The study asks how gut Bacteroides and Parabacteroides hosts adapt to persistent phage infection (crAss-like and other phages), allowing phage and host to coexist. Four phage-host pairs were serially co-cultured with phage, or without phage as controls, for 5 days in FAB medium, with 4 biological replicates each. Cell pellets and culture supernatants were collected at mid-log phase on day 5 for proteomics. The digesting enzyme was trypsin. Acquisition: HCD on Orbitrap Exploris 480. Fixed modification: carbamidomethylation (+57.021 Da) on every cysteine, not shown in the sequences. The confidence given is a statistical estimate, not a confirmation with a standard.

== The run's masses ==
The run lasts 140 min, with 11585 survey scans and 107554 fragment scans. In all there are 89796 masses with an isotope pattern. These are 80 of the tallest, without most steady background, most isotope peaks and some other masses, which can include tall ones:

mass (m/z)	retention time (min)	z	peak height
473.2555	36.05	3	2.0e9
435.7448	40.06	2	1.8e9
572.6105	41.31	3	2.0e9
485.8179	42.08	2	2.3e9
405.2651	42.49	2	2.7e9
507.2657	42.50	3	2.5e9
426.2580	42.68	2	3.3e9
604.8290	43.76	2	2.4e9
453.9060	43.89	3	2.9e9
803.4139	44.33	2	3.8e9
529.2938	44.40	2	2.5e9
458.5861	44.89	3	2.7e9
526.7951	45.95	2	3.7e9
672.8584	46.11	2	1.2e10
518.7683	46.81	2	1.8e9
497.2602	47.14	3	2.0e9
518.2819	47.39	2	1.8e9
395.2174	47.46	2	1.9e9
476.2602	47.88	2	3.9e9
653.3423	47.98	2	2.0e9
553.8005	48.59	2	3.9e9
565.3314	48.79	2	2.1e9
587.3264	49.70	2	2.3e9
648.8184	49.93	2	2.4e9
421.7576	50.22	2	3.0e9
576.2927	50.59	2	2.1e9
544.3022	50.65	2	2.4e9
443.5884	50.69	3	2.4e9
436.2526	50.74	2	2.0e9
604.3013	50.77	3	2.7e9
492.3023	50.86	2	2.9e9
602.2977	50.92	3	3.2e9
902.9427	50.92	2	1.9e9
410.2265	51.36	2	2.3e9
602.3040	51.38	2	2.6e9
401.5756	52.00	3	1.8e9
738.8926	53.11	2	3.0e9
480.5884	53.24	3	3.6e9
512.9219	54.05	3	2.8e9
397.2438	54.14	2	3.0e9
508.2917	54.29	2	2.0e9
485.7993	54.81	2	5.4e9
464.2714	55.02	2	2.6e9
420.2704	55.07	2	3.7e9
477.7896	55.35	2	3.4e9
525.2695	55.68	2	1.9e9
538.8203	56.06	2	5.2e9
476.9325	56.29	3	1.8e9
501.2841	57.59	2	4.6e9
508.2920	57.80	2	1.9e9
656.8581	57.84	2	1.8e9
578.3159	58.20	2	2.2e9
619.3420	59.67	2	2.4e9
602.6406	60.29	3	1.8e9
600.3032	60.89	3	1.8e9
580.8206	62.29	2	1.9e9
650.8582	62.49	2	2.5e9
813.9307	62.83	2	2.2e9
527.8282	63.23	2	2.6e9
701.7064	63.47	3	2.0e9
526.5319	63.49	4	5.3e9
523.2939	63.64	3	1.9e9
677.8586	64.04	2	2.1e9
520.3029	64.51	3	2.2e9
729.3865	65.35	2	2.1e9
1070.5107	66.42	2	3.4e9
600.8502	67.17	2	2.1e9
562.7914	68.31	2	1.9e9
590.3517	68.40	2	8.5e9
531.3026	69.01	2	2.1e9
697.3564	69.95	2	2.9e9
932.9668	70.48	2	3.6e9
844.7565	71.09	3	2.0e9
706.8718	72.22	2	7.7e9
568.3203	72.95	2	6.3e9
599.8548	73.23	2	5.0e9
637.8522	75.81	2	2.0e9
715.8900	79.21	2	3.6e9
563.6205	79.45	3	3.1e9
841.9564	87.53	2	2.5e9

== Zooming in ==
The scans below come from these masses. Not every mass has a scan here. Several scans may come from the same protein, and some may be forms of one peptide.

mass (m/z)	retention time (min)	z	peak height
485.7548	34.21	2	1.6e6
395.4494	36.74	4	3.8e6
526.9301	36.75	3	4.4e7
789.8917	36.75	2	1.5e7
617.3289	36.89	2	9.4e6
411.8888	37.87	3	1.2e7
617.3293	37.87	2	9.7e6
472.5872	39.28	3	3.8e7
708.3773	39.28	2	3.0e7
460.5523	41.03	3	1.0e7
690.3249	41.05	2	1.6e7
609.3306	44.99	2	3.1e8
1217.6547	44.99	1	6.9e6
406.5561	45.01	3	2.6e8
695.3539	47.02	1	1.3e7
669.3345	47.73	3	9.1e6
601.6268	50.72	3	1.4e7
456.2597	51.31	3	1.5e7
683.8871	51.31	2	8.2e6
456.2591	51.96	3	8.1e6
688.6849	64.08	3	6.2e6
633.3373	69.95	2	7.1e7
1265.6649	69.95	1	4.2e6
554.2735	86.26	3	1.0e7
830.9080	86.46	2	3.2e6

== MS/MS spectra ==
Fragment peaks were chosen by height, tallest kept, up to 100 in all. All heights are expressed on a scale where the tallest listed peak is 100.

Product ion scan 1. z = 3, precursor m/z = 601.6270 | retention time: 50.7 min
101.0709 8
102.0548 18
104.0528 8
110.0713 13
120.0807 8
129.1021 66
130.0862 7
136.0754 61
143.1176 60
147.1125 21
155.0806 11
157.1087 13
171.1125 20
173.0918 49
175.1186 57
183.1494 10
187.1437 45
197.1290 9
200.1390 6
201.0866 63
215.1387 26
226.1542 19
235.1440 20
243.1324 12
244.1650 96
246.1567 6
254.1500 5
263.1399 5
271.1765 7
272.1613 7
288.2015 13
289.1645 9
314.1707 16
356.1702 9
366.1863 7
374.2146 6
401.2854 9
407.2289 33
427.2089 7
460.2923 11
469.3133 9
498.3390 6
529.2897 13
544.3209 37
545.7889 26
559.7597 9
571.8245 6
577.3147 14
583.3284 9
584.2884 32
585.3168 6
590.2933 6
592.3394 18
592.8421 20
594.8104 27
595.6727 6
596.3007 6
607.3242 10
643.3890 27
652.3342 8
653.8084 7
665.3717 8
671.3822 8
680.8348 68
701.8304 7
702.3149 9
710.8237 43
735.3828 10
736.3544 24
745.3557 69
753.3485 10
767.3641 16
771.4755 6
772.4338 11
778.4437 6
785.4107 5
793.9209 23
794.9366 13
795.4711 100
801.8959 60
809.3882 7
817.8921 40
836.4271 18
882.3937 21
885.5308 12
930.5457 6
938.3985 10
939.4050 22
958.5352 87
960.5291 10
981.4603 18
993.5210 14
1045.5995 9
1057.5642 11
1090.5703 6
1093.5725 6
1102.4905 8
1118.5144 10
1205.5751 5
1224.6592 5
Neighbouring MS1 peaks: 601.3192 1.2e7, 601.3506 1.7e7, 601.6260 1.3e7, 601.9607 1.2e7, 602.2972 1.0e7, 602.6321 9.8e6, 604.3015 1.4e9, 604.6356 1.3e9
Candidate peptides:
1) AEIEGDMGDNKVGLQAR [high]
Source protein: Protein RecA (recA, A0A3E4KY51, Bacteroides intestinalis)
Labelled peaks: 745.36 y14(2+) | 680.83 y13(2+) | 201.09 b2 | 801.90 y15(2+) | 175.12 y1 | 173.09 a2 | 544.32 y5 | 594.81 y11(2+) | 643.39 y6 | 736.35 y14-18(2+) | 102.05 Imm-E | 314.17 b3 | 157.11 y1-18 | 529.29 y10(2+) | 885.53 y8 | 1057.56 y10 | 104.05 Imm-M | 101.07 Imm-Q | 771.48 y7 | 246.16 y2 | 374.21 y3
Probably co-isolated: GITINTSHVEYETANR/3 at m/z 602.30, with 171.11 b2 | 272.16 b3 | 753.35 y6 | 882.39 y7 | 981.46 y8 | 1118.51 y9

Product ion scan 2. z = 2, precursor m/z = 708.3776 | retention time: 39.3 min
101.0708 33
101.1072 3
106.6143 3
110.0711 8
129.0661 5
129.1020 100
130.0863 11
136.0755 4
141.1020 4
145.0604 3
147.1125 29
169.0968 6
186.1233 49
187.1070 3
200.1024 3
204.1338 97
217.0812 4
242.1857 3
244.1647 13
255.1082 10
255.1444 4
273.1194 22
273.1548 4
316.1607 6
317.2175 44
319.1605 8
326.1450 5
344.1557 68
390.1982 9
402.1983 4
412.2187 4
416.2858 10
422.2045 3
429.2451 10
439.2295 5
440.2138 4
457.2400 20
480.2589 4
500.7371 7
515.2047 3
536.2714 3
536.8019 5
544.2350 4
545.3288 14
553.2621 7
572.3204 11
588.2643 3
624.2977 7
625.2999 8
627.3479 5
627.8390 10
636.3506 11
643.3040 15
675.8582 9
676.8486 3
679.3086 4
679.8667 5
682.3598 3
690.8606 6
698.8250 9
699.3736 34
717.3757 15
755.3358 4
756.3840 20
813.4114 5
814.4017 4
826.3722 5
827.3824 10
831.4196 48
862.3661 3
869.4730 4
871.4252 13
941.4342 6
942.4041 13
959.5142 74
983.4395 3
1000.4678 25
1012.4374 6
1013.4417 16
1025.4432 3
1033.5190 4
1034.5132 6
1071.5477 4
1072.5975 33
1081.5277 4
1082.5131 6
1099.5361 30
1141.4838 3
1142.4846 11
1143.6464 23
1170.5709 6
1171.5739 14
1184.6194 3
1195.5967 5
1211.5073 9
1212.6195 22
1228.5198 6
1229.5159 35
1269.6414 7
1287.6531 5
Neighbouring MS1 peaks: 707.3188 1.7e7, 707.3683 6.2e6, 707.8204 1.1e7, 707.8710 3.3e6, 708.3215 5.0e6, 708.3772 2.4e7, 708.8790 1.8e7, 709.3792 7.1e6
Candidate peptides:
1) GSQAIKNGDEVLGK [high]
Source protein: Protein RecA (recA, A0A3E4KY51, Bacteroides intestinalis)
Labelled peaks: 129.10 y1-18 | 204.13 y2 | 959.51 y9 | 344.16 b4 | 831.42 y8 | 317.22 y3 | 699.37 b7 | 1072.60 y10 | 101.07 Imm-Q | 1099.54 b11 | 147.11 y1 | 1000.47 b10 | 1212.62 b12 | 273.12 b3 | 457.24 b5 | 717.38 y7 | 545.33 y5 | 871.43 b9 | 572.32 y11(2+) | 636.35 y12(2+) | 130.09 y1-17 | 416.29 y4 | 627.84 y12-17(2+) | 255.11 b3-18 | 429.25 a5 | 1269.64 b13 | 500.74 b10(2+) | 1082.51 b11-17 | 316.16 a4 | 536.80 y10(2+) | 627.35 y12-18(2+) | 439.23 b5-18 | 326.15 b4-18 | 679.87 y13(2+) | 1195.60 b12-17 | 813.41 y8-18 | 480.26 y9(2+) | 440.21 b5-17 | 1081.53 b11-18 | 1071.55 a11 | 983.44 b10-17 | 145.06 b2 | 101.11 Imm-K | 242.19 IK internal | 1184.62 a12 | 187.11 y2-17 | 200.10 QA internal
Probably co-isolated: GKSEADAMAYADGK/2 at m/z 707.32, with 186.12 b2 | 273.15 b3 | 319.16 y3 | 390.20 y4 | 402.20 b4 | 553.26 y5 | 588.26 b6 | 624.30 y6 | 755.34 y7 | 826.37 y8 | 1012.44 y10 | 1141.48 y11 | 1228.52 y12

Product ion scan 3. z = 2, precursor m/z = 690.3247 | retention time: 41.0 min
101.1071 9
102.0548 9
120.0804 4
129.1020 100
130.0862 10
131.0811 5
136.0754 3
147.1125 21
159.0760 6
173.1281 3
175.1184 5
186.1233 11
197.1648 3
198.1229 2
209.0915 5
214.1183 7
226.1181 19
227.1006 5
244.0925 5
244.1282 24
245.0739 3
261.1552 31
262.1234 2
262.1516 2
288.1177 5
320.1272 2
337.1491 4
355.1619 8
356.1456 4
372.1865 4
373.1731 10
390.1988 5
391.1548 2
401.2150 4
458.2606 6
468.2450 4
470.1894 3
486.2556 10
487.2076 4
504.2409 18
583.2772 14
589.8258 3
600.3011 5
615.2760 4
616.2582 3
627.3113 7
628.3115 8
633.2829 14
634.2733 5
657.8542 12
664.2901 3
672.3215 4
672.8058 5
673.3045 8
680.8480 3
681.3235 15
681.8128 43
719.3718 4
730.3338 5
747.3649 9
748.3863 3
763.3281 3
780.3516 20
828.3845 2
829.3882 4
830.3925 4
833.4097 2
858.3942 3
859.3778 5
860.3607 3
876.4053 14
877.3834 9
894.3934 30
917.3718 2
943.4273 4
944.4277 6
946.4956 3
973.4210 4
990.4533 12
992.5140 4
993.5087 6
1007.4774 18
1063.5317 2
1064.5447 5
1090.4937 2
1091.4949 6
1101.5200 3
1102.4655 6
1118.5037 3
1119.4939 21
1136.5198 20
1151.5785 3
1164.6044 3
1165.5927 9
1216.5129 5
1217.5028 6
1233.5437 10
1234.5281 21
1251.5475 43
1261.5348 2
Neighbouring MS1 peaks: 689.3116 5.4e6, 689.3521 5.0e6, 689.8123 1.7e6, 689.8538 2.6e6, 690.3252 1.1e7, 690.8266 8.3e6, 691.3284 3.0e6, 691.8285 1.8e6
Candidate peptides:
1) KDELNFENENK [high]
Source protein: Protein RecA (recA, A0A3E4KY51, Bacteroides intestinalis)
Labelled peaks: 129.10 y1-18 | 1251.55 y10 | 681.81 precursor-17(2+) | 261.16 y2 | 894.39 y7 | 244.13 b2 | 147.11 y1 | 1119.49 b9 | 1234.53 y10-17 | 1136.52 y9 | 780.35 y6 | 226.12 b2-18 | 504.24 y4 | 1007.48 y8 | 681.32 precursor-18(2+) | 583.28 b5-17 | 633.28 y5 | 876.41 b7 | 990.45 b8 | 130.09 y1-17 | 1233.54 b10 | 486.26 b4 | 373.17 b3 | 101.11 a1 | 747.36 b6 | 102.05 Imm-E | 355.16 b3-18 | 1102.47 b9-17 | 1091.49 a9 | 458.26 a4 | 227.10 b2-17 | 600.30 b5 | 730.33 b6-17 | 244.09 EN internal | 390.20 y3 | 1216.51 b10-17 | 859.38 b7-17 | 356.15 b3-17 | 719.37 a6 | 973.42 b8-17 | 372.19 y3-18 | 615.28 y5-18 | 468.25 b4-18 | 120.08 Imm-F | 1118.50 y9-18 | 763.33 y6-17 | 616.26 y5-17 | 858.39 b7-18
Probably co-isolated: SAEFNSNPEPER/2 at m/z 688.81, with 159.08 b2 | 175.12 y1 | 288.12 b3 | 401.22 y3 | 627.31 y5 | 828.38 y7

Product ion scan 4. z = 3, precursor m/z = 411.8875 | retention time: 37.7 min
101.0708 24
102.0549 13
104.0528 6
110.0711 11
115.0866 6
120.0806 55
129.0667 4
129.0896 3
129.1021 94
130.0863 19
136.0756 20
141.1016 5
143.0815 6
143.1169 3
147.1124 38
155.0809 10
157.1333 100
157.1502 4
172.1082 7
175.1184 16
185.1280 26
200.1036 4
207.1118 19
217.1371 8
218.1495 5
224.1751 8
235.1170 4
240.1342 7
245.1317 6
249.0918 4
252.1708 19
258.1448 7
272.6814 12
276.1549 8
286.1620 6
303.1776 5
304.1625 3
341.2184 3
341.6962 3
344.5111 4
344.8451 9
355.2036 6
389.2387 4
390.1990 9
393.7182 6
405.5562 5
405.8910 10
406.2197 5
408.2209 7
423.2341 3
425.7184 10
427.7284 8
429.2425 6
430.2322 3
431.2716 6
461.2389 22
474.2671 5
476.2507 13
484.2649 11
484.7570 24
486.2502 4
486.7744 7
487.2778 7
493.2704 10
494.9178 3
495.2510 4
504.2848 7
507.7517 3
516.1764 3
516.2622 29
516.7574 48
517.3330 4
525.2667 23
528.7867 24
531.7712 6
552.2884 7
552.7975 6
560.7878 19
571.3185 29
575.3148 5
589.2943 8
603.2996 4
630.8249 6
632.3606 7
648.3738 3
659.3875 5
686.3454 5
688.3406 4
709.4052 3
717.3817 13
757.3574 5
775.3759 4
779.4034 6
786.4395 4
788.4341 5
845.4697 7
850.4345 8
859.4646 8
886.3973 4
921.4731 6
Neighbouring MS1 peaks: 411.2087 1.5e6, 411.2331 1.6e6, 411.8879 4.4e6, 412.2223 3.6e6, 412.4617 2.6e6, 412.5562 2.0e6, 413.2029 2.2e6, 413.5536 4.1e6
Candidate peptides:
1) ALQAAM(+15.99)DKIEK [high]
Source protein: Protein RecA (recA, A0A3E4KY51, Bacteroides intestinalis)
Labelled peaks: 157.13 a2 | 129.10 y1-18 | 516.76 y9-17(2+) | 147.11 y1 | 516.26 y9-18(2+) | 185.13 b2 | 101.07 Imm-Q | 525.27 y9(2+) | 461.24 y8(2+) | 130.09 y1-17 | 102.05 Imm-E | 425.72 y7(2+) | 493.27 y9-64(2+) | 390.20 y6(2+) | 850.43 y7 | 276.15 y2 | 258.14 y2-18 | 632.36 y5 | 921.47 y8 | 429.24 y8-64(2+) | 104.05 Imm-M | 393.72 y7-64(2+) | 389.24 y3 | 786.44 y7-64 | 517.33 y4

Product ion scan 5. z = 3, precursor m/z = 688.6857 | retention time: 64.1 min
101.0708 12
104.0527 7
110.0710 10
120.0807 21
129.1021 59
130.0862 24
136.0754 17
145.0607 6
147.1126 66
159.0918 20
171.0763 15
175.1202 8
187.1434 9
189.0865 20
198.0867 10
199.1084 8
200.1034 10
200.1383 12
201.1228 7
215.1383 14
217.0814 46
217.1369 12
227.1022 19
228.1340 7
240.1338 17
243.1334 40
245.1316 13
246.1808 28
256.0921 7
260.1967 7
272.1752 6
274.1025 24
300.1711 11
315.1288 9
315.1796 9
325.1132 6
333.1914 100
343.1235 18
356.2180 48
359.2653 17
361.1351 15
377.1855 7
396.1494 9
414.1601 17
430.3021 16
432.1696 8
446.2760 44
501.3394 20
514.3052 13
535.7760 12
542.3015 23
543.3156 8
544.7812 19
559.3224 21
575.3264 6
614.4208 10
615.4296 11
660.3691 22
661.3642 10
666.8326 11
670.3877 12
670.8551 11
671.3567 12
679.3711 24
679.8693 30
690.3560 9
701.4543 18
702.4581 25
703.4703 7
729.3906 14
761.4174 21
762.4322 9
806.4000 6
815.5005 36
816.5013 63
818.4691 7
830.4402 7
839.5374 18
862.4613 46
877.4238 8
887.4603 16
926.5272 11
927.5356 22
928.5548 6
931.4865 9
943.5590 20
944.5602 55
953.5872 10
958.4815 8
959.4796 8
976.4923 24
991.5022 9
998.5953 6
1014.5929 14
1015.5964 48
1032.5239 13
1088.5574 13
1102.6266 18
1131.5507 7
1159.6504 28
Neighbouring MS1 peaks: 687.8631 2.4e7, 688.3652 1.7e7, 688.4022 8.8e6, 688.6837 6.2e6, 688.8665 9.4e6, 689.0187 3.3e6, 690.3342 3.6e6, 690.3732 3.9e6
Candidate peptides:
1) EKIGVMFGNPETTTGGNALK [fairly high]
Source protein: Protein RecA (recA, A0A3E4KY51, Bacteroides intestinalis)
Labelled peaks: 147.11 y1 | 129.10 y1-18 | 862.46 b8 | 976.49 b9 | 130.09 y1-17 | 542.30 y6-17 | 660.37 y7 | 120.08 Imm-F | 761.42 y8 | 559.32 y6 | 544.78 y11(2+) | 240.13 b2-18 | 1032.52 precursor(2+) | 1088.56 y11 | 535.78 y11-18(2+) | 991.50 y10 | 959.48 b19(2+) | 958.48 b9-18 | 104.05 Imm-M | 260.20 y2
Probably co-isolated: TDGSAQNSIAALVK/2 at m/z 687.86, with 217.08 b2 | 246.18 y2 | 274.10 b3 | 359.27 y3 | 361.14 b4 | 430.30 y4 | 432.17 b5 | 501.34 y5 | 614.42 y6 | 701.45 y7 | 815.50 y8 | 943.56 y9 | 1014.59 y10

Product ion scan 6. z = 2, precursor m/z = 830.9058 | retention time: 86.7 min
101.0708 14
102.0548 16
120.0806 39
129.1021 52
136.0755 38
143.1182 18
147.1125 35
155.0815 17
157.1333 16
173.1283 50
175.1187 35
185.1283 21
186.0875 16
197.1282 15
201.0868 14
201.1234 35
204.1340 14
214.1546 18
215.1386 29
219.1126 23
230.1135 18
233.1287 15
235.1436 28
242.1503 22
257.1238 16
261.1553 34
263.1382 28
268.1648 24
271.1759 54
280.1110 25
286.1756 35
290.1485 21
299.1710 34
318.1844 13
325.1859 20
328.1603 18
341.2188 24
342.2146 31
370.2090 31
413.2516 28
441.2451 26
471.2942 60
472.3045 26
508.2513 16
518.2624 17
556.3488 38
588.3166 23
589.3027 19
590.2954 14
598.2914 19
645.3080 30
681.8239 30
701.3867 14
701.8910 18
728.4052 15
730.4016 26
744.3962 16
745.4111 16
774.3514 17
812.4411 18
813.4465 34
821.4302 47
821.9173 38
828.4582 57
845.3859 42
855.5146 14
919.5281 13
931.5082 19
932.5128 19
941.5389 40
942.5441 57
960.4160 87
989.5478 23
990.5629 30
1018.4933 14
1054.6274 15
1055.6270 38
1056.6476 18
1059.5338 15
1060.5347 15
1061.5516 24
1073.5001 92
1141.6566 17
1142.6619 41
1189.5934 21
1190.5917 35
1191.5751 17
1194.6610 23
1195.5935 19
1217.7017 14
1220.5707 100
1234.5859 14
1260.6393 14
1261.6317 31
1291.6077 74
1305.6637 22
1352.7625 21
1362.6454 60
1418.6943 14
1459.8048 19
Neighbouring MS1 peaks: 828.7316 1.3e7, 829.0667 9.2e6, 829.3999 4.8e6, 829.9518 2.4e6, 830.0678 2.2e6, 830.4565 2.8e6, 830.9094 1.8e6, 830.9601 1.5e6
Candidate peptides:
1) AGGIAAFIDAEHAFDR [high]
Source protein: Protein RecA (recA, A0A3E4KY51, Bacteroides intestinalis)
Labelled peaks: 1220.57 y10 | 1073.50 y9 | 960.42 y8 | 1291.61 y11 | 1362.65 y12 | 271.18 a4 | 845.39 y7 | 120.08 Imm-F | 175.12 y1 | 299.17 b4 | 342.21 a5 | 370.21 b5 | 681.82 y12(2+) | 645.31 y5 | 413.25 a6 | 441.25 b6 | 588.32 b7 | 242.15 GIA internal | 290.15 y2 | 774.35 y6 | 186.09 b3 | 102.05 Imm-E | 508.25 y4 | 101.07 a2
Probably co-isolated: SIGPYSLITQQPLGGK/2 at m/z 829.96, with 147.11 y1 | 201.12 b2 | 204.13 y2 | 261.16 y3 | 471.29 y5 | 518.26 b5 | 828.46 y8 | 932.51 b9 | 941.54 y9 | 1054.63 y10 | 1141.66 y11

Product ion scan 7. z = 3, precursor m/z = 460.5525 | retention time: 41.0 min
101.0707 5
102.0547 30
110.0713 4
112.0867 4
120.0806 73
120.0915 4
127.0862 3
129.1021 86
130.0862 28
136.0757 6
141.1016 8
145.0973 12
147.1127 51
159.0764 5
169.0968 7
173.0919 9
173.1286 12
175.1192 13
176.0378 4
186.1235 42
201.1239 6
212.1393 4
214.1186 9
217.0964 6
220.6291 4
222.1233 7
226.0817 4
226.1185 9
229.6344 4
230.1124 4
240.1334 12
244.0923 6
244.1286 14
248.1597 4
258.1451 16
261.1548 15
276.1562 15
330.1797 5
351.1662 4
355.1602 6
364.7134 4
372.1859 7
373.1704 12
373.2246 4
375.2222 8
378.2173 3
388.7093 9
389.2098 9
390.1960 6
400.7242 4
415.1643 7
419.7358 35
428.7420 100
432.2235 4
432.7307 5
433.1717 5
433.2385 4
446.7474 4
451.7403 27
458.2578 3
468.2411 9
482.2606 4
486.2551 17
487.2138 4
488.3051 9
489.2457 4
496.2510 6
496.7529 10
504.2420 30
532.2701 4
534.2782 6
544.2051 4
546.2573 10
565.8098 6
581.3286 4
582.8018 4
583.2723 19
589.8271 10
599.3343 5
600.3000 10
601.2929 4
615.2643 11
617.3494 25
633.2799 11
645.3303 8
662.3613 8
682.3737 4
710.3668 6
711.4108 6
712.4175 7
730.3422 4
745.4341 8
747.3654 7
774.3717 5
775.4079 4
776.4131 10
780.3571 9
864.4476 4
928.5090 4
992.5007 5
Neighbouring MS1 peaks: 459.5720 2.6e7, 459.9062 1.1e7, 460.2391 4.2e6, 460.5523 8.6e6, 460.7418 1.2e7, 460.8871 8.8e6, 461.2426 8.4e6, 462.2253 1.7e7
Same neutral mass as scan 3, in a different charge state and at about the same time. Shared peaks include scan 3's b5, b6, y1, y2, y3, y4, y5 and y6.
Candidate peptides:
1) KDELNFENENK [high]
Source protein: Protein RecA (recA, A0A3E4KY51, Bacteroides intestinalis)
Labelled peaks: 129.10 y1-18 | 120.08 Imm-F | 147.11 y1 | 102.05 Imm-E | 504.24 y4 | 130.09 y1-17 | 583.27 b5-17 | 486.26 b4 | 261.15 y2 | 244.13 b2 | 373.17 b3 | 633.28 y5 | 600.30 b5 | 226.12 b2-18 | 780.36 y6 | 468.24 b4-18 | 747.37 b6 | 372.19 y3-18 | 355.16 b3-18 | 390.20 y3 | 487.21 y4-17 | 730.34 b6-17 | 458.26 a4

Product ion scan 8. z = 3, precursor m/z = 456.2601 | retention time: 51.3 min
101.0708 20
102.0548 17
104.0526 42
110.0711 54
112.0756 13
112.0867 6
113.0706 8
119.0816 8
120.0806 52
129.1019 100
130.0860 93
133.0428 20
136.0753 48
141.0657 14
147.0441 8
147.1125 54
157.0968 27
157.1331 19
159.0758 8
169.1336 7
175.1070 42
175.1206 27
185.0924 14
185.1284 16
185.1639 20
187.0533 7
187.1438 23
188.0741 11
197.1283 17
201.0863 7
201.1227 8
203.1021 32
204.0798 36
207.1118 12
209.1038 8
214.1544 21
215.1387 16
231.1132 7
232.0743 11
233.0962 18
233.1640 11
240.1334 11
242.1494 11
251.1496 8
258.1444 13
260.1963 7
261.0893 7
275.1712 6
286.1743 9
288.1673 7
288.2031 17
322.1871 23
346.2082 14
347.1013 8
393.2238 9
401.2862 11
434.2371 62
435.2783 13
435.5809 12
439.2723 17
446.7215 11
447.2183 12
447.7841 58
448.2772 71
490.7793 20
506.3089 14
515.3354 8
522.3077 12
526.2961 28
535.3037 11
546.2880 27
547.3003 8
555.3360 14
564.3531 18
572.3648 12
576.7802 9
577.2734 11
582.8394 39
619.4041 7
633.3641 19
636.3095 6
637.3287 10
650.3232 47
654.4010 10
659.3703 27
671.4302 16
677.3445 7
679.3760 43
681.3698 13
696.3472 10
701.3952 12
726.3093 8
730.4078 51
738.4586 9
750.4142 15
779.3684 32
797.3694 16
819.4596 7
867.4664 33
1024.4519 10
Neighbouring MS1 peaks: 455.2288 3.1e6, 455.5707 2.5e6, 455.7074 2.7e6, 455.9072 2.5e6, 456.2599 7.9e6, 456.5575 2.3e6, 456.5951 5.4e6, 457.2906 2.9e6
Candidate peptides:
1) TTLAIHAIAEAQK [fairly high]
2) TTIAIHAIAEAQK [very low]
Source protein: Protein RecA (recA, A0A3E4KY51, Bacteroides intestinalis)
Labelled peaks, taking the likeliest candidate: 129.10 y1-18 | 130.09 y1-17 | 434.24 y8(2+) | 110.07 Imm-H | 147.11 y1 | 730.41 y7 | 175.11 a2 | 582.84 y11(2+) | 867.47 y8 | 203.10 b2 | 526.30 y10(2+) | 546.29 y5 | 659.37 y6 | 322.19 AIH internal | 101.07 Imm-Q | 490.78 y9(2+) | 633.36 y12(2+) | 102.05 Imm-E | 185.09 b2-18 | 346.21 y3 | 258.14 y2-17 | 286.17 TLA internal | 393.22 AIHA internal | 275.17 y2
Probably co-isolated: CADYILR/2 at m/z 455.72, with 175.12 y1 | 232.07 b2 | 288.20 y2 | 347.10 b3 | 401.29 y3 | 564.35 y4 | 679.38 y5 | 750.41 y6

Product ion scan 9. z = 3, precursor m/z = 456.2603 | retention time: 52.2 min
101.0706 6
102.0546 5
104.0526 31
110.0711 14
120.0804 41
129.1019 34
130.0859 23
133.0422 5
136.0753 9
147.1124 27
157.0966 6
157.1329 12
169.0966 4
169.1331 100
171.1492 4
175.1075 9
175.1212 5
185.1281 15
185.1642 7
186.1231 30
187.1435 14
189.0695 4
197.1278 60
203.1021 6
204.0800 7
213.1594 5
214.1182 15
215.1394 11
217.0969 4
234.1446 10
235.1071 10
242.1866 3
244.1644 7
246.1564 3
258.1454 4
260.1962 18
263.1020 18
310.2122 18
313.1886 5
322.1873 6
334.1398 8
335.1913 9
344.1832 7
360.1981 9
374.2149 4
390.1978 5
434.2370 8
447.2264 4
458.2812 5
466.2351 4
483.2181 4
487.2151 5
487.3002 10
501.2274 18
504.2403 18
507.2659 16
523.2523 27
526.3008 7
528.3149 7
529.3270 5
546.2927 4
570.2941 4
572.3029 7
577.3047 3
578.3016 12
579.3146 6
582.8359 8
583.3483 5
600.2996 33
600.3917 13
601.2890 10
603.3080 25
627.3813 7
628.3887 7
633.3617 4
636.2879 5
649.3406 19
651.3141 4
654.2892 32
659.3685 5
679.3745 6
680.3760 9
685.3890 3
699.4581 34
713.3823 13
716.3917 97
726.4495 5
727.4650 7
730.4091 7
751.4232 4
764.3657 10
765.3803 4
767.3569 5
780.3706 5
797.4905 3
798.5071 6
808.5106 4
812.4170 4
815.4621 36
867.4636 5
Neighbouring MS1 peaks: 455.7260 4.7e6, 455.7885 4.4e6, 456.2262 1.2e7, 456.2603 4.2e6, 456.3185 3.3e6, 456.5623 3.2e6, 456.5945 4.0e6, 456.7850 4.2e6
Same precursor as scan 8. The peaks in common include scan 8's y5, y6, y7, y8, y8(2+), y10(2+), y11(2+) and y12(2+).
Candidate peptides:
1) TTLAIHAIAEAQK [medium]
2) TTIAIHAIAEAQK [very low]
Source protein: Protein RecA (recA, A0A3E4KY51, Bacteroides intestinalis)
Labelled peaks, taking the likeliest candidate: 129.10 y1-18 | 147.11 y1 | 130.09 y1-17 | 110.07 Imm-H | 713.38 y7-17 | 175.11 a2 | 434.24 y8(2+) | 582.84 y11(2+) | 730.41 y7 | 526.30 y10(2+) | 203.10 b2 | 101.07 Imm-Q | 659.37 y6 | 867.46 y8 | 102.05 Imm-E | 546.29 y5 | 258.15 y2-17 | 633.36 y12(2+)
Probably co-isolated: FDAAFGGAR/2 at m/z 456.22, with 246.16 y2 | 263.10 b2 | 334.14 b3 | 360.20 y4 | 507.27 y5 | 578.30 y6 | 649.34 y7 | 764.37 y8

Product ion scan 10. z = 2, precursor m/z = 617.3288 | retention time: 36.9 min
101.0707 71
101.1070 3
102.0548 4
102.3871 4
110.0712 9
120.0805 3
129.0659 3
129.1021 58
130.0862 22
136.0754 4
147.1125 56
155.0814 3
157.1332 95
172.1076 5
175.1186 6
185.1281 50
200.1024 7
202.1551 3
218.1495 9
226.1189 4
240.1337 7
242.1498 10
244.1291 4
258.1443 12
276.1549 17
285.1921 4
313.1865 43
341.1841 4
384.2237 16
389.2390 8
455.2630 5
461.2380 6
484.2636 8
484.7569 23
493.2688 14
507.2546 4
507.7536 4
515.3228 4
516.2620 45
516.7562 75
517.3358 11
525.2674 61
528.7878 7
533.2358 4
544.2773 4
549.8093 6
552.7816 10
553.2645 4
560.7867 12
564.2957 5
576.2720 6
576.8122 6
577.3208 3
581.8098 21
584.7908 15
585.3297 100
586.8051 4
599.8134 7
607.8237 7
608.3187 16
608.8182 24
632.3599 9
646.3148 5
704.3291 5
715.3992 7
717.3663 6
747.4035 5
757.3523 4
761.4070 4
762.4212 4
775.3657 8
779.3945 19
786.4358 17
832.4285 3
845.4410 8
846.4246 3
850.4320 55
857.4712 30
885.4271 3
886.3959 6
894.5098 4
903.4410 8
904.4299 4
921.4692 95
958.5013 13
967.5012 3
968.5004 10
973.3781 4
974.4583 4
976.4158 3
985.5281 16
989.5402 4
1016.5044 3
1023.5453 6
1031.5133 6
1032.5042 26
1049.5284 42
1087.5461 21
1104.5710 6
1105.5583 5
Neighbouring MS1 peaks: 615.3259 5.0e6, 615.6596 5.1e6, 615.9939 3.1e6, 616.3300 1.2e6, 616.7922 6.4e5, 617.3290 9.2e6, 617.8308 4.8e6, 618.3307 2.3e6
Same neutral mass as scan 4, at another charge. The peaks in common include scan 4's y2, y3, y4, y5, y7, y8, y8(2+) and y9(2+).
Candidate peptides:
1) ALQAAM(+15.99)DKIEK [high]
Source protein: Protein RecA (recA, A0A3E4KY51, Bacteroides intestinalis)
Labelled peaks: 585.33 precursor-64(2+) | 157.13 a2 | 921.47 y8 | 516.76 y9-17(2+) | 101.07 Imm-Q | 525.27 y9(2+) | 129.10 y1-18 | 147.11 y1 | 850.43 y7 | 185.13 b2 | 516.26 y9-18(2+) | 313.19 b3 | 1049.53 y9 | 857.47 y8-64 | 1032.50 y9-17 | 608.82 precursor-17(2+) | 130.09 y1-17 | 1087.55 b10 | 581.81 y10(2+) | 779.39 y6 | 276.15 y2 | 786.44 y7-64 | 608.32 precursor-18(2+) | 384.22 b4 | 985.53 y9-64 | 493.27 y9-64(2+) | 958.50 b9 | 258.14 y2-18 | 517.34 y4 | 242.15 LQ internal | 632.36 y5 | 389.24 y3 | 200.10 QA internal | 715.40 y6-64 | 1031.51 y9-18 | 1023.55 b10-64 | 549.81 y10-64(2+) | 461.24 y8(2+) | 455.26 b5 | 172.11 QA-28 internal | 102.05 Imm-E | 244.13 DK internal | 285.19 a3 | 544.28 b10(2+) | 832.43 y7-18 | 101.11 Imm-K

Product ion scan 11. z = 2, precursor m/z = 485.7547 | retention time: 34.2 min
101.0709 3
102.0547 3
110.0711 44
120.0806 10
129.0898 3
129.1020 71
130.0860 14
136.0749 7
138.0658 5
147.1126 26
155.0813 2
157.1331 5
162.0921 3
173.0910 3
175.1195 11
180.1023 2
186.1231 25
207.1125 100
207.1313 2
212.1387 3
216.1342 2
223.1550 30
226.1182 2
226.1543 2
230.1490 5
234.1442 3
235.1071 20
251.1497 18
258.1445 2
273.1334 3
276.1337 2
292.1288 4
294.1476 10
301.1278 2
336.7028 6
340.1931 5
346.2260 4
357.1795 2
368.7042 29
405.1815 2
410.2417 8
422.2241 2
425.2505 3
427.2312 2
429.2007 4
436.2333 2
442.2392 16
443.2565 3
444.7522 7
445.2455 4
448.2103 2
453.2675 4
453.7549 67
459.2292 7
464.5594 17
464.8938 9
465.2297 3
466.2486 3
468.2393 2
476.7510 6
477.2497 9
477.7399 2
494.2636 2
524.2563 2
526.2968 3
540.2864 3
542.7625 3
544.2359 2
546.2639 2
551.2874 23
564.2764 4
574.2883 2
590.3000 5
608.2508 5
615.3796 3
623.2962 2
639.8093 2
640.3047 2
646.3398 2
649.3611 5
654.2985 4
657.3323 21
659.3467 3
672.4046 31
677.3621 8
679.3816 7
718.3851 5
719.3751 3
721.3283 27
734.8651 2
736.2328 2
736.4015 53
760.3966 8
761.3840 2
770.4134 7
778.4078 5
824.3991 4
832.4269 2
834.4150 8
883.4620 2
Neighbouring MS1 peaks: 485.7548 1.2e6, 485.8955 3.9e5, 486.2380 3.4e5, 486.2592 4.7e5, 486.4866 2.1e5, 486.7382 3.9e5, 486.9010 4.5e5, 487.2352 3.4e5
Candidate peptides:
1) SFGKGSIM(+15.99)K [high]
Source protein: Protein RecA (recA, A0A3E4KY51, Bacteroides intestinalis)
Labelled peaks: 207.11 a2 | 129.10 y1-18 | 453.75 precursor-64(2+) | 736.40 y7 | 672.40 y7-64 | 368.70 y7(2+) | 147.11 y1 | 551.29 y5 | 235.11 b2 | 442.24 y8(2+) | 130.09 y1-17 | 120.08 Imm-F | 294.15 y2 | 477.25 b5 | 410.24 y8-64(2+) | 677.36 b7 | 760.40 b8-64 | 679.38 y6 | 336.70 y7-64(2+) | 476.75 precursor-18(2+) | 340.19 y6(2+) | 230.15 y2-64 | 718.39 y7-18 | 292.13 b3 | 824.40 b8 | 564.28 b6 | 719.38 y7-17 | 659.35 b7-18 | 615.38 y6-64 | 405.18 GSIM(+15.99) internal | 494.26 y4 | 546.26 b6-18 | 258.14 GSI internal | 883.46 y8

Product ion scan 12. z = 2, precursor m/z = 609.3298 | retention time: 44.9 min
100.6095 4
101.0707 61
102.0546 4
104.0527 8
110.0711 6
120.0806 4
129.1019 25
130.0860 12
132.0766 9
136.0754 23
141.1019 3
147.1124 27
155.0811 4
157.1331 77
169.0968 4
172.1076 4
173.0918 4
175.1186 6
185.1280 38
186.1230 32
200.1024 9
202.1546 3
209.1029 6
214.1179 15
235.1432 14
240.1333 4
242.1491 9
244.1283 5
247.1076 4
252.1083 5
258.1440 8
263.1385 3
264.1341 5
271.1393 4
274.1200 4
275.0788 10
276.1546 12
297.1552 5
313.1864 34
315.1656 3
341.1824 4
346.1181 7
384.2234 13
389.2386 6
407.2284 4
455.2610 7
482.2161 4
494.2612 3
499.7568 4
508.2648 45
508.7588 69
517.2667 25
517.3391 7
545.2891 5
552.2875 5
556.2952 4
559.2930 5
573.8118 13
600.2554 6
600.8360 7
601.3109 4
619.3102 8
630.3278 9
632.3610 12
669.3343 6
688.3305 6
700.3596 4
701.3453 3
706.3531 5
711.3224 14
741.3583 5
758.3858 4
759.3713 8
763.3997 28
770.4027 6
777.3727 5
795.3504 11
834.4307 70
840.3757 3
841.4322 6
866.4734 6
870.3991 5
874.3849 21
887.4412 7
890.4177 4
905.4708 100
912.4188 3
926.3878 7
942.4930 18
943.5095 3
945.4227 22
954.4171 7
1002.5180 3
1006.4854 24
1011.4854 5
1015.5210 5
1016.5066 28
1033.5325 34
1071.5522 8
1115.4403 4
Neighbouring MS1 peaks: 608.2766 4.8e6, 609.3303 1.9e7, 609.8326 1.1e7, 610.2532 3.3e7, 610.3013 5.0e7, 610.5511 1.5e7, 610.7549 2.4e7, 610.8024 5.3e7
Compared with scan 4, this peptide measures about 16.00 Da lighter. Shared peaks include that scan's b2, y1, y2, y3 and y5. Moved by the same mass, divided by the ion's charge: that scan's y7 to 834.43, y8 to 905.47, y9(2+) to 517.27.
Candidate peptides:
1) ALQAAMDKIEK [high]
Source protein: Protein RecA (recA, A0A3E4KY51, Bacteroides intestinalis)
Labelled peaks: 905.47 y8 | 157.13 a2 | 834.43 y7 | 508.76 y9-17(2+) | 101.07 Imm-Q | 508.26 y9-18(2+) | 185.13 b2 | 1033.53 y9 | 313.19 b3 | 763.40 y6 | 1016.51 y9-17 | 147.11 y1 | 517.27 y9(2+) | 129.10 y1-18 | 573.81 y10(2+) | 384.22 b4 | 130.09 y1-17 | 632.36 y5 | 276.15 y2 | 242.15 LQ internal | 200.10 QA internal | 1071.55 b10 | 258.14 y2-18 | 104.05 Imm-M | 455.26 b5 | 389.24 y3 | 244.13 DK internal | 1015.52 y9-18 | 271.14 QAA internal | 172.11 QA-28 internal | 102.05 Imm-E | 274.12 AAM internal
Probably co-isolated: NCAYTQCFR/2 at m/z 610.26, with 175.12 y1 | 275.08 b2 | 346.12 b3 | 482.22 y3 | 711.32 y5 | 874.38 y6 | 945.42 y7

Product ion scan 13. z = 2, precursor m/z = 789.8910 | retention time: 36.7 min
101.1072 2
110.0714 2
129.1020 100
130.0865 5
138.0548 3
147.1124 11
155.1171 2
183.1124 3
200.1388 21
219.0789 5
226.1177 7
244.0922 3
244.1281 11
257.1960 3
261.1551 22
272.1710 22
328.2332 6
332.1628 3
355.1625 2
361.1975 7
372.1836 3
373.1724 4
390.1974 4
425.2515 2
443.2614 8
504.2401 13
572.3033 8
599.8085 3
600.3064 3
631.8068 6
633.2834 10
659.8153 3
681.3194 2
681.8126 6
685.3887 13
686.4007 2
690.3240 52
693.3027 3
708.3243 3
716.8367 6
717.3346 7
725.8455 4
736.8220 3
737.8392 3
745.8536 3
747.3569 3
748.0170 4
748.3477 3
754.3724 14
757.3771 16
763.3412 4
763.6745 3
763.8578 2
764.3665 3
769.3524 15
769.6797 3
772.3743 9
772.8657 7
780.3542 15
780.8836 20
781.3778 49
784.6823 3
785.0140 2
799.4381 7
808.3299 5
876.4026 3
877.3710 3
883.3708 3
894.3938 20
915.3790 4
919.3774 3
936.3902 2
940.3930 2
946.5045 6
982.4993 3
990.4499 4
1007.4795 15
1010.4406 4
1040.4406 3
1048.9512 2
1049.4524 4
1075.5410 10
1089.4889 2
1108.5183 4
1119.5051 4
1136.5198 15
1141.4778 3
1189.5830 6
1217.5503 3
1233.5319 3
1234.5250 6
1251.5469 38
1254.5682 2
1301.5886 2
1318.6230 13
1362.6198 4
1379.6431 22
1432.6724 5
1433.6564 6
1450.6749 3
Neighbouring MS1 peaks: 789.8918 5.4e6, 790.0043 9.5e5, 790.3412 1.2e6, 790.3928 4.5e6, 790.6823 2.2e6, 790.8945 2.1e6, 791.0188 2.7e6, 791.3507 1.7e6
Against scan 7, the neutral mass is about 199.13 Da heavier. Shared peaks include scan 7's y1, y2, y3, y4, y5 and y6. Moved by the same mass: that scan's b2 to 443.26 (b4 here), b3 to 572.30 (b5 here), b4 to 685.39 (b6 here), b6 to 946.50 (b8 here).
Candidate peptides:
1) AKKDELNFENENK [high]
Source protein: Protein RecA (recA, A0A3E4KY51, Bacteroides intestinalis)
Labelled peaks: 129.10 y1-18 | 690.32 y11(2+) | 781.38 precursor-17(2+) | 1251.55 y10 | 261.16 y2 | 1379.64 y11 | 200.14 b2 | 780.88 precursor-18(2+) | 894.39 y7 | 1136.52 y9 | 780.35 y6 | 1007.48 y8 | 754.37 y12(2+) | 504.24 y4 | 685.39 b6 | 1318.62 b11 | 147.11 y1 | 244.13 y2-17 | 1075.54 b9 | 633.28 y5 | 443.26 b4 | 572.30 b5 | 717.33 b12(2+)+i | 328.23 b3 | 946.50 b8 | 716.84 b12(2+) | 681.81 y11-17(2+) | 1234.53 y10-17 | 1189.58 b10 | 1432.67 b12 | 130.09 y1-17 | 390.20 y3 | 1362.62 y11-17 | 373.17 y3-17 | 990.45 y8-17 | 877.37 y7-17 | 183.11 b2-17 | 244.09 EN internal | 372.18 y3-18 | 708.32 b12-17(2+) | 1233.53 y10-18 | 745.85 y12-17(2+) | 257.20 KK internal | 659.82 b11(2+) | 425.25 b4-18 | 101.11 Imm-K | 1301.59 b11-17 | 681.32 y11-18(2+)

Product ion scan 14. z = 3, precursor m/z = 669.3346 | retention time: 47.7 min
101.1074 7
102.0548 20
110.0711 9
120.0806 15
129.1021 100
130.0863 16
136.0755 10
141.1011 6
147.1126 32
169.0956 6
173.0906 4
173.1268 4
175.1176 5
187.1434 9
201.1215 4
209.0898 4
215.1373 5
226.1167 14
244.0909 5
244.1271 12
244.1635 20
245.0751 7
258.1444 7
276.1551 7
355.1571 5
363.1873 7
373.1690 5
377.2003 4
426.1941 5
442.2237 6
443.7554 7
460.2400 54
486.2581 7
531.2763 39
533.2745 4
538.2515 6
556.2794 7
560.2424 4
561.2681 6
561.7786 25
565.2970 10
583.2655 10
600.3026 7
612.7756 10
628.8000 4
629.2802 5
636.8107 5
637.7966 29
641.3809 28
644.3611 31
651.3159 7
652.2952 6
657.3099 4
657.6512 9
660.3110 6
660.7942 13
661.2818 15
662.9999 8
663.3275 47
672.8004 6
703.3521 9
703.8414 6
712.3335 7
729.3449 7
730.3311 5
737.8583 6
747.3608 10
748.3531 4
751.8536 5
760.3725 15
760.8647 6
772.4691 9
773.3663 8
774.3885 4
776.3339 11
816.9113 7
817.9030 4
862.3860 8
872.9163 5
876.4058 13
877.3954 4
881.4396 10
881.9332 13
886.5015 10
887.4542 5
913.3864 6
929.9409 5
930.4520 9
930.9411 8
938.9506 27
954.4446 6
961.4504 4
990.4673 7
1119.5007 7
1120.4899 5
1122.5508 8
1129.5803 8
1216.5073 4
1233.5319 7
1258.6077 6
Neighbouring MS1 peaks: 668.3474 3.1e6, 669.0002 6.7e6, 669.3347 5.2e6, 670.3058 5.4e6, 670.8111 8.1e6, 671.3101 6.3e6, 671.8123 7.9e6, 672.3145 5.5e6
Candidate peptides:
1) KDELNFENENKIAPSEK as its M+1 isotope [high]
Source protein: Protein RecA (recA, A0A3E4KY51, Bacteroides intestinalis)
Labelled peaks: 129.10 y1-18 | 460.24 y4 | 663.33 precursor-17(3+) | 531.28 y5 | 147.11 y1 | 644.36 y6 | 938.95 y16(2+) | 102.05 Imm-E | 130.09 y1-17 | 120.08 Imm-F | 760.37 y13(2+) | 226.12 b2-18 | 876.41 b7 | 244.13 b2 | 747.36 b6 | 583.27 b5-17 | 565.30 y10(2+) | 886.50 y8 | 881.44 y15(2+) | 772.47 y7 | 703.35 y12(2+) | 930.45 y16-17(2+) | 663.00 precursor-18(3+) | 773.37 b13(2+) | 1129.58 y10 | 816.91 y14(2+) | 443.76 y8(2+) | 990.47 b8 | 1119.50 b9 | 486.26 b4 | 276.16 y2 | 600.30 b5 | 258.14 y2-18 | 1233.53 b10 | 729.34 b6-18 | 245.08 DE internal | 363.19 y3 | 101.11 a1 | 737.86 b12(2+) | 1258.61 y11 | 442.22 y4-18 | 169.10 AP internal | 141.10 AP-28 internal | 672.80 b11-17(2+) | 373.17 b3 | 872.92 y15-17(2+) | 751.85 y13-17(2+) | 929.94 b16(2+) | 730.33 b6-17 | 355.16 b3-18 | 244.09 EN internal | 560.24 b9(2+) | 1216.51 b10-17 | 173.09 y3-18(2+)

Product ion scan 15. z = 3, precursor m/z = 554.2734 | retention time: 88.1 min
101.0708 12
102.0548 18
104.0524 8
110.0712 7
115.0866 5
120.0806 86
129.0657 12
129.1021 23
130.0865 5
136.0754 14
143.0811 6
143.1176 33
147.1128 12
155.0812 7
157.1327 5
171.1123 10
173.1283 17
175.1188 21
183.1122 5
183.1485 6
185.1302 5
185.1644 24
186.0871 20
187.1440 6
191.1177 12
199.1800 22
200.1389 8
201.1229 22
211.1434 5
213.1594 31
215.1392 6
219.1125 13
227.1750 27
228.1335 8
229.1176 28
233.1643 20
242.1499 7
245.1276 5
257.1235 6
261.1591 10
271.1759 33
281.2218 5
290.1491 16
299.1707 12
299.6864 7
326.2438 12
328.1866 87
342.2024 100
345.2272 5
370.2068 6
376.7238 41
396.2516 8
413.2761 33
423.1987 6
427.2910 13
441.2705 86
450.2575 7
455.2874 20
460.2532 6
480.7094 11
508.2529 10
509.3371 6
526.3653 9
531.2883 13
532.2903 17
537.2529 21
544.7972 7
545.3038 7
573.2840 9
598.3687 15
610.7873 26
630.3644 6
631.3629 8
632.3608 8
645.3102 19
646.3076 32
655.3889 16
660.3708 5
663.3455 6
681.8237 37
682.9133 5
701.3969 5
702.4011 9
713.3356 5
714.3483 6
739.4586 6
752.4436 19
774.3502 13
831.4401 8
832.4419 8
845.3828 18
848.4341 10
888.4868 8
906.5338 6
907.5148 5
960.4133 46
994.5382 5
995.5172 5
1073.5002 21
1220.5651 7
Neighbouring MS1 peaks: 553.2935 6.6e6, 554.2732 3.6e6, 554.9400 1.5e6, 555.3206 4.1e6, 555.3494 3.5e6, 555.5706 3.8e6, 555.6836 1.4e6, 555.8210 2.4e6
Same neutral mass as scan 6, in a different charge state. Recurring here: scan 6's y4, y5, y6, y7, y8, y9, y10 and y12(2+).
Candidate peptides:
1) AGGIAAFIDAEHAFDR [high]
Source protein: Protein RecA (recA, A0A3E4KY51, Bacteroides intestinalis)
Labelled peaks: 120.08 Imm-F | 960.41 y8 | 681.82 y12(2+) | 271.18 a4 | 646.31 y11(2+) | 610.79 y10(2+) | 537.25 y9(2+) | 1073.50 y9 | 175.12 y1 | 186.09 b3 | 645.31 y5 | 845.38 y7 | 102.05 Imm-E | 290.15 y2 | 219.11 y3(2+) | 774.35 y6 | 299.17 b4 | 101.07 a2 | 129.07 b2 | 480.71 y8(2+) | 508.25 y4 | 228.13 GGI internal | 110.07 Imm-H | 1220.57 y10 | 242.15 GIA internal | 370.21 b5 | 423.20 y7(2+) | 701.40 b8

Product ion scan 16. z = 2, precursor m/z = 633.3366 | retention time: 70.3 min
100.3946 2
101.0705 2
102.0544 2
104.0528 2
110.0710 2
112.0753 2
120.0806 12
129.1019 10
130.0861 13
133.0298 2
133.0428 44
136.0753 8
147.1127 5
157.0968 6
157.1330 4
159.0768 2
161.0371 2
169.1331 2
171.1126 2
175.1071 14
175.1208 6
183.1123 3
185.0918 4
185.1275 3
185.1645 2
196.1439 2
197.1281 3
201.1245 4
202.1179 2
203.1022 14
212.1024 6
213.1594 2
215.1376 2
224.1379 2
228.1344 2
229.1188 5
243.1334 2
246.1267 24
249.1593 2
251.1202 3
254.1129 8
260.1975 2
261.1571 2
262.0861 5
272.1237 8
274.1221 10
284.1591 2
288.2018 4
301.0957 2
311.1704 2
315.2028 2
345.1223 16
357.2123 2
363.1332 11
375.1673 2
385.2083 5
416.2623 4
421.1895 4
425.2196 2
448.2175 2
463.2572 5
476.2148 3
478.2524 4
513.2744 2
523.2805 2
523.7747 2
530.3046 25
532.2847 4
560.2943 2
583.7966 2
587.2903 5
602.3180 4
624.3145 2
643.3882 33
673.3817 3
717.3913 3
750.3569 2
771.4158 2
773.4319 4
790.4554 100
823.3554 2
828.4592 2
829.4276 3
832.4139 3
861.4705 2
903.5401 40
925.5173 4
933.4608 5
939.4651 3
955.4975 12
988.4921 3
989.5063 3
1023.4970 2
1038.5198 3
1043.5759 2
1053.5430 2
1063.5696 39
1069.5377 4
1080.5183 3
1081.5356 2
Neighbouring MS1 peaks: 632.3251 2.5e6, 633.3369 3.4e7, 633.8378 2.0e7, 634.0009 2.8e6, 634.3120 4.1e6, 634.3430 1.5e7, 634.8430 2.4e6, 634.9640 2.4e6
Candidate peptides:
1) TTCIFINQLR [high]
Source protein: Protein RecA (recA, A0A3E4KY51, Bacteroides intestinalis)
Labelled peaks: 790.46 y6 | 133.04 Imm-C(cam) | 903.54 y7 | 1063.57 y8 | 643.39 y5 | 530.30 y4 | 246.13 CI-28 internal | 345.12 b3-18 | 175.11 a2 | 203.10 b2 | 120.08 Imm-F | 363.13 b3 | 274.12 CI internal | 175.12 y1 | 262.09 TC internal | 185.09 b2-18 | 421.19 CIF internal | 288.20 y2 | 416.26 y3 | 773.43 y6-17 | 532.28 y8(2+) | 476.21 b4 | 513.27 y4-17 | 101.07 Imm-Q | 375.17 TCI internal | 261.16 IF internal | 228.13 IN internal | 523.77 y8-17(2+)

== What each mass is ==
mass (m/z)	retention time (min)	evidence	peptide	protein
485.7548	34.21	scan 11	SFGKGSIM(+15.99)K	recA
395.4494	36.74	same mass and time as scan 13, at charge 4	AKKDELNFENENK	recA
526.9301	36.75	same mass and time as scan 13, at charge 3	AKKDELNFENENK	recA
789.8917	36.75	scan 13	AKKDELNFENENK	recA
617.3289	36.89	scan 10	ALQAAM(+15.99)DKIEK	recA
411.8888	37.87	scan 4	ALQAAM(+15.99)DKIEK	recA
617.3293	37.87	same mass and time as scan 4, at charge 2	ALQAAM(+15.99)DKIEK	recA
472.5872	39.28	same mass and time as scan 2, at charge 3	GSQAIKNGDEVLGK	recA
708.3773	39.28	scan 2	GSQAIKNGDEVLGK	recA
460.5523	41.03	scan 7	KDELNFENENK	recA
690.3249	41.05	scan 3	KDELNFENENK	recA
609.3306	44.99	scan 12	ALQAAMDKIEK	recA
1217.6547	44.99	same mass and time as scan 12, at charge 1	ALQAAMDKIEK	recA
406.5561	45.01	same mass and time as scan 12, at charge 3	ALQAAMDKIEK	recA
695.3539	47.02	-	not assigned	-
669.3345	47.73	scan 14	KDELNFENENKIAPSEK as its M+1 isotope	recA
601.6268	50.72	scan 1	AEIEGDMGDNKVGLQAR	recA
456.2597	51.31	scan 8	TTLAIHAIAEAQK	recA
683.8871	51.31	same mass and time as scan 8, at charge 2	TTLAIHAIAEAQK	recA
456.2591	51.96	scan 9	TTLAIHAIAEAQK (I or L uncertain)	recA
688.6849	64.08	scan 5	EKIGVMFGNPETTTGGNALK	recA
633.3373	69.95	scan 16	TTCIFINQLR	recA
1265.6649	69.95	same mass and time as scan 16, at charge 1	TTCIFINQLR	recA
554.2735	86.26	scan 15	AGGIAAFIDAEHAFDR	recA
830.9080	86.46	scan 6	AGGIAAFIDAEHAFDR	recA

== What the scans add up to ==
- Scans 1, 2, 3, 4, 5, 6, 7, 8, 9, 10, 11, 12, 13, 14, 15 and 16: 11 peptides of Protein RecA (recA, A0A3E4KY51, Bacteroides intestinalis). These scans cover residues 2-20, 23-42, 87-115, 167-183, 201-230 and 241-254 of its 345 residues.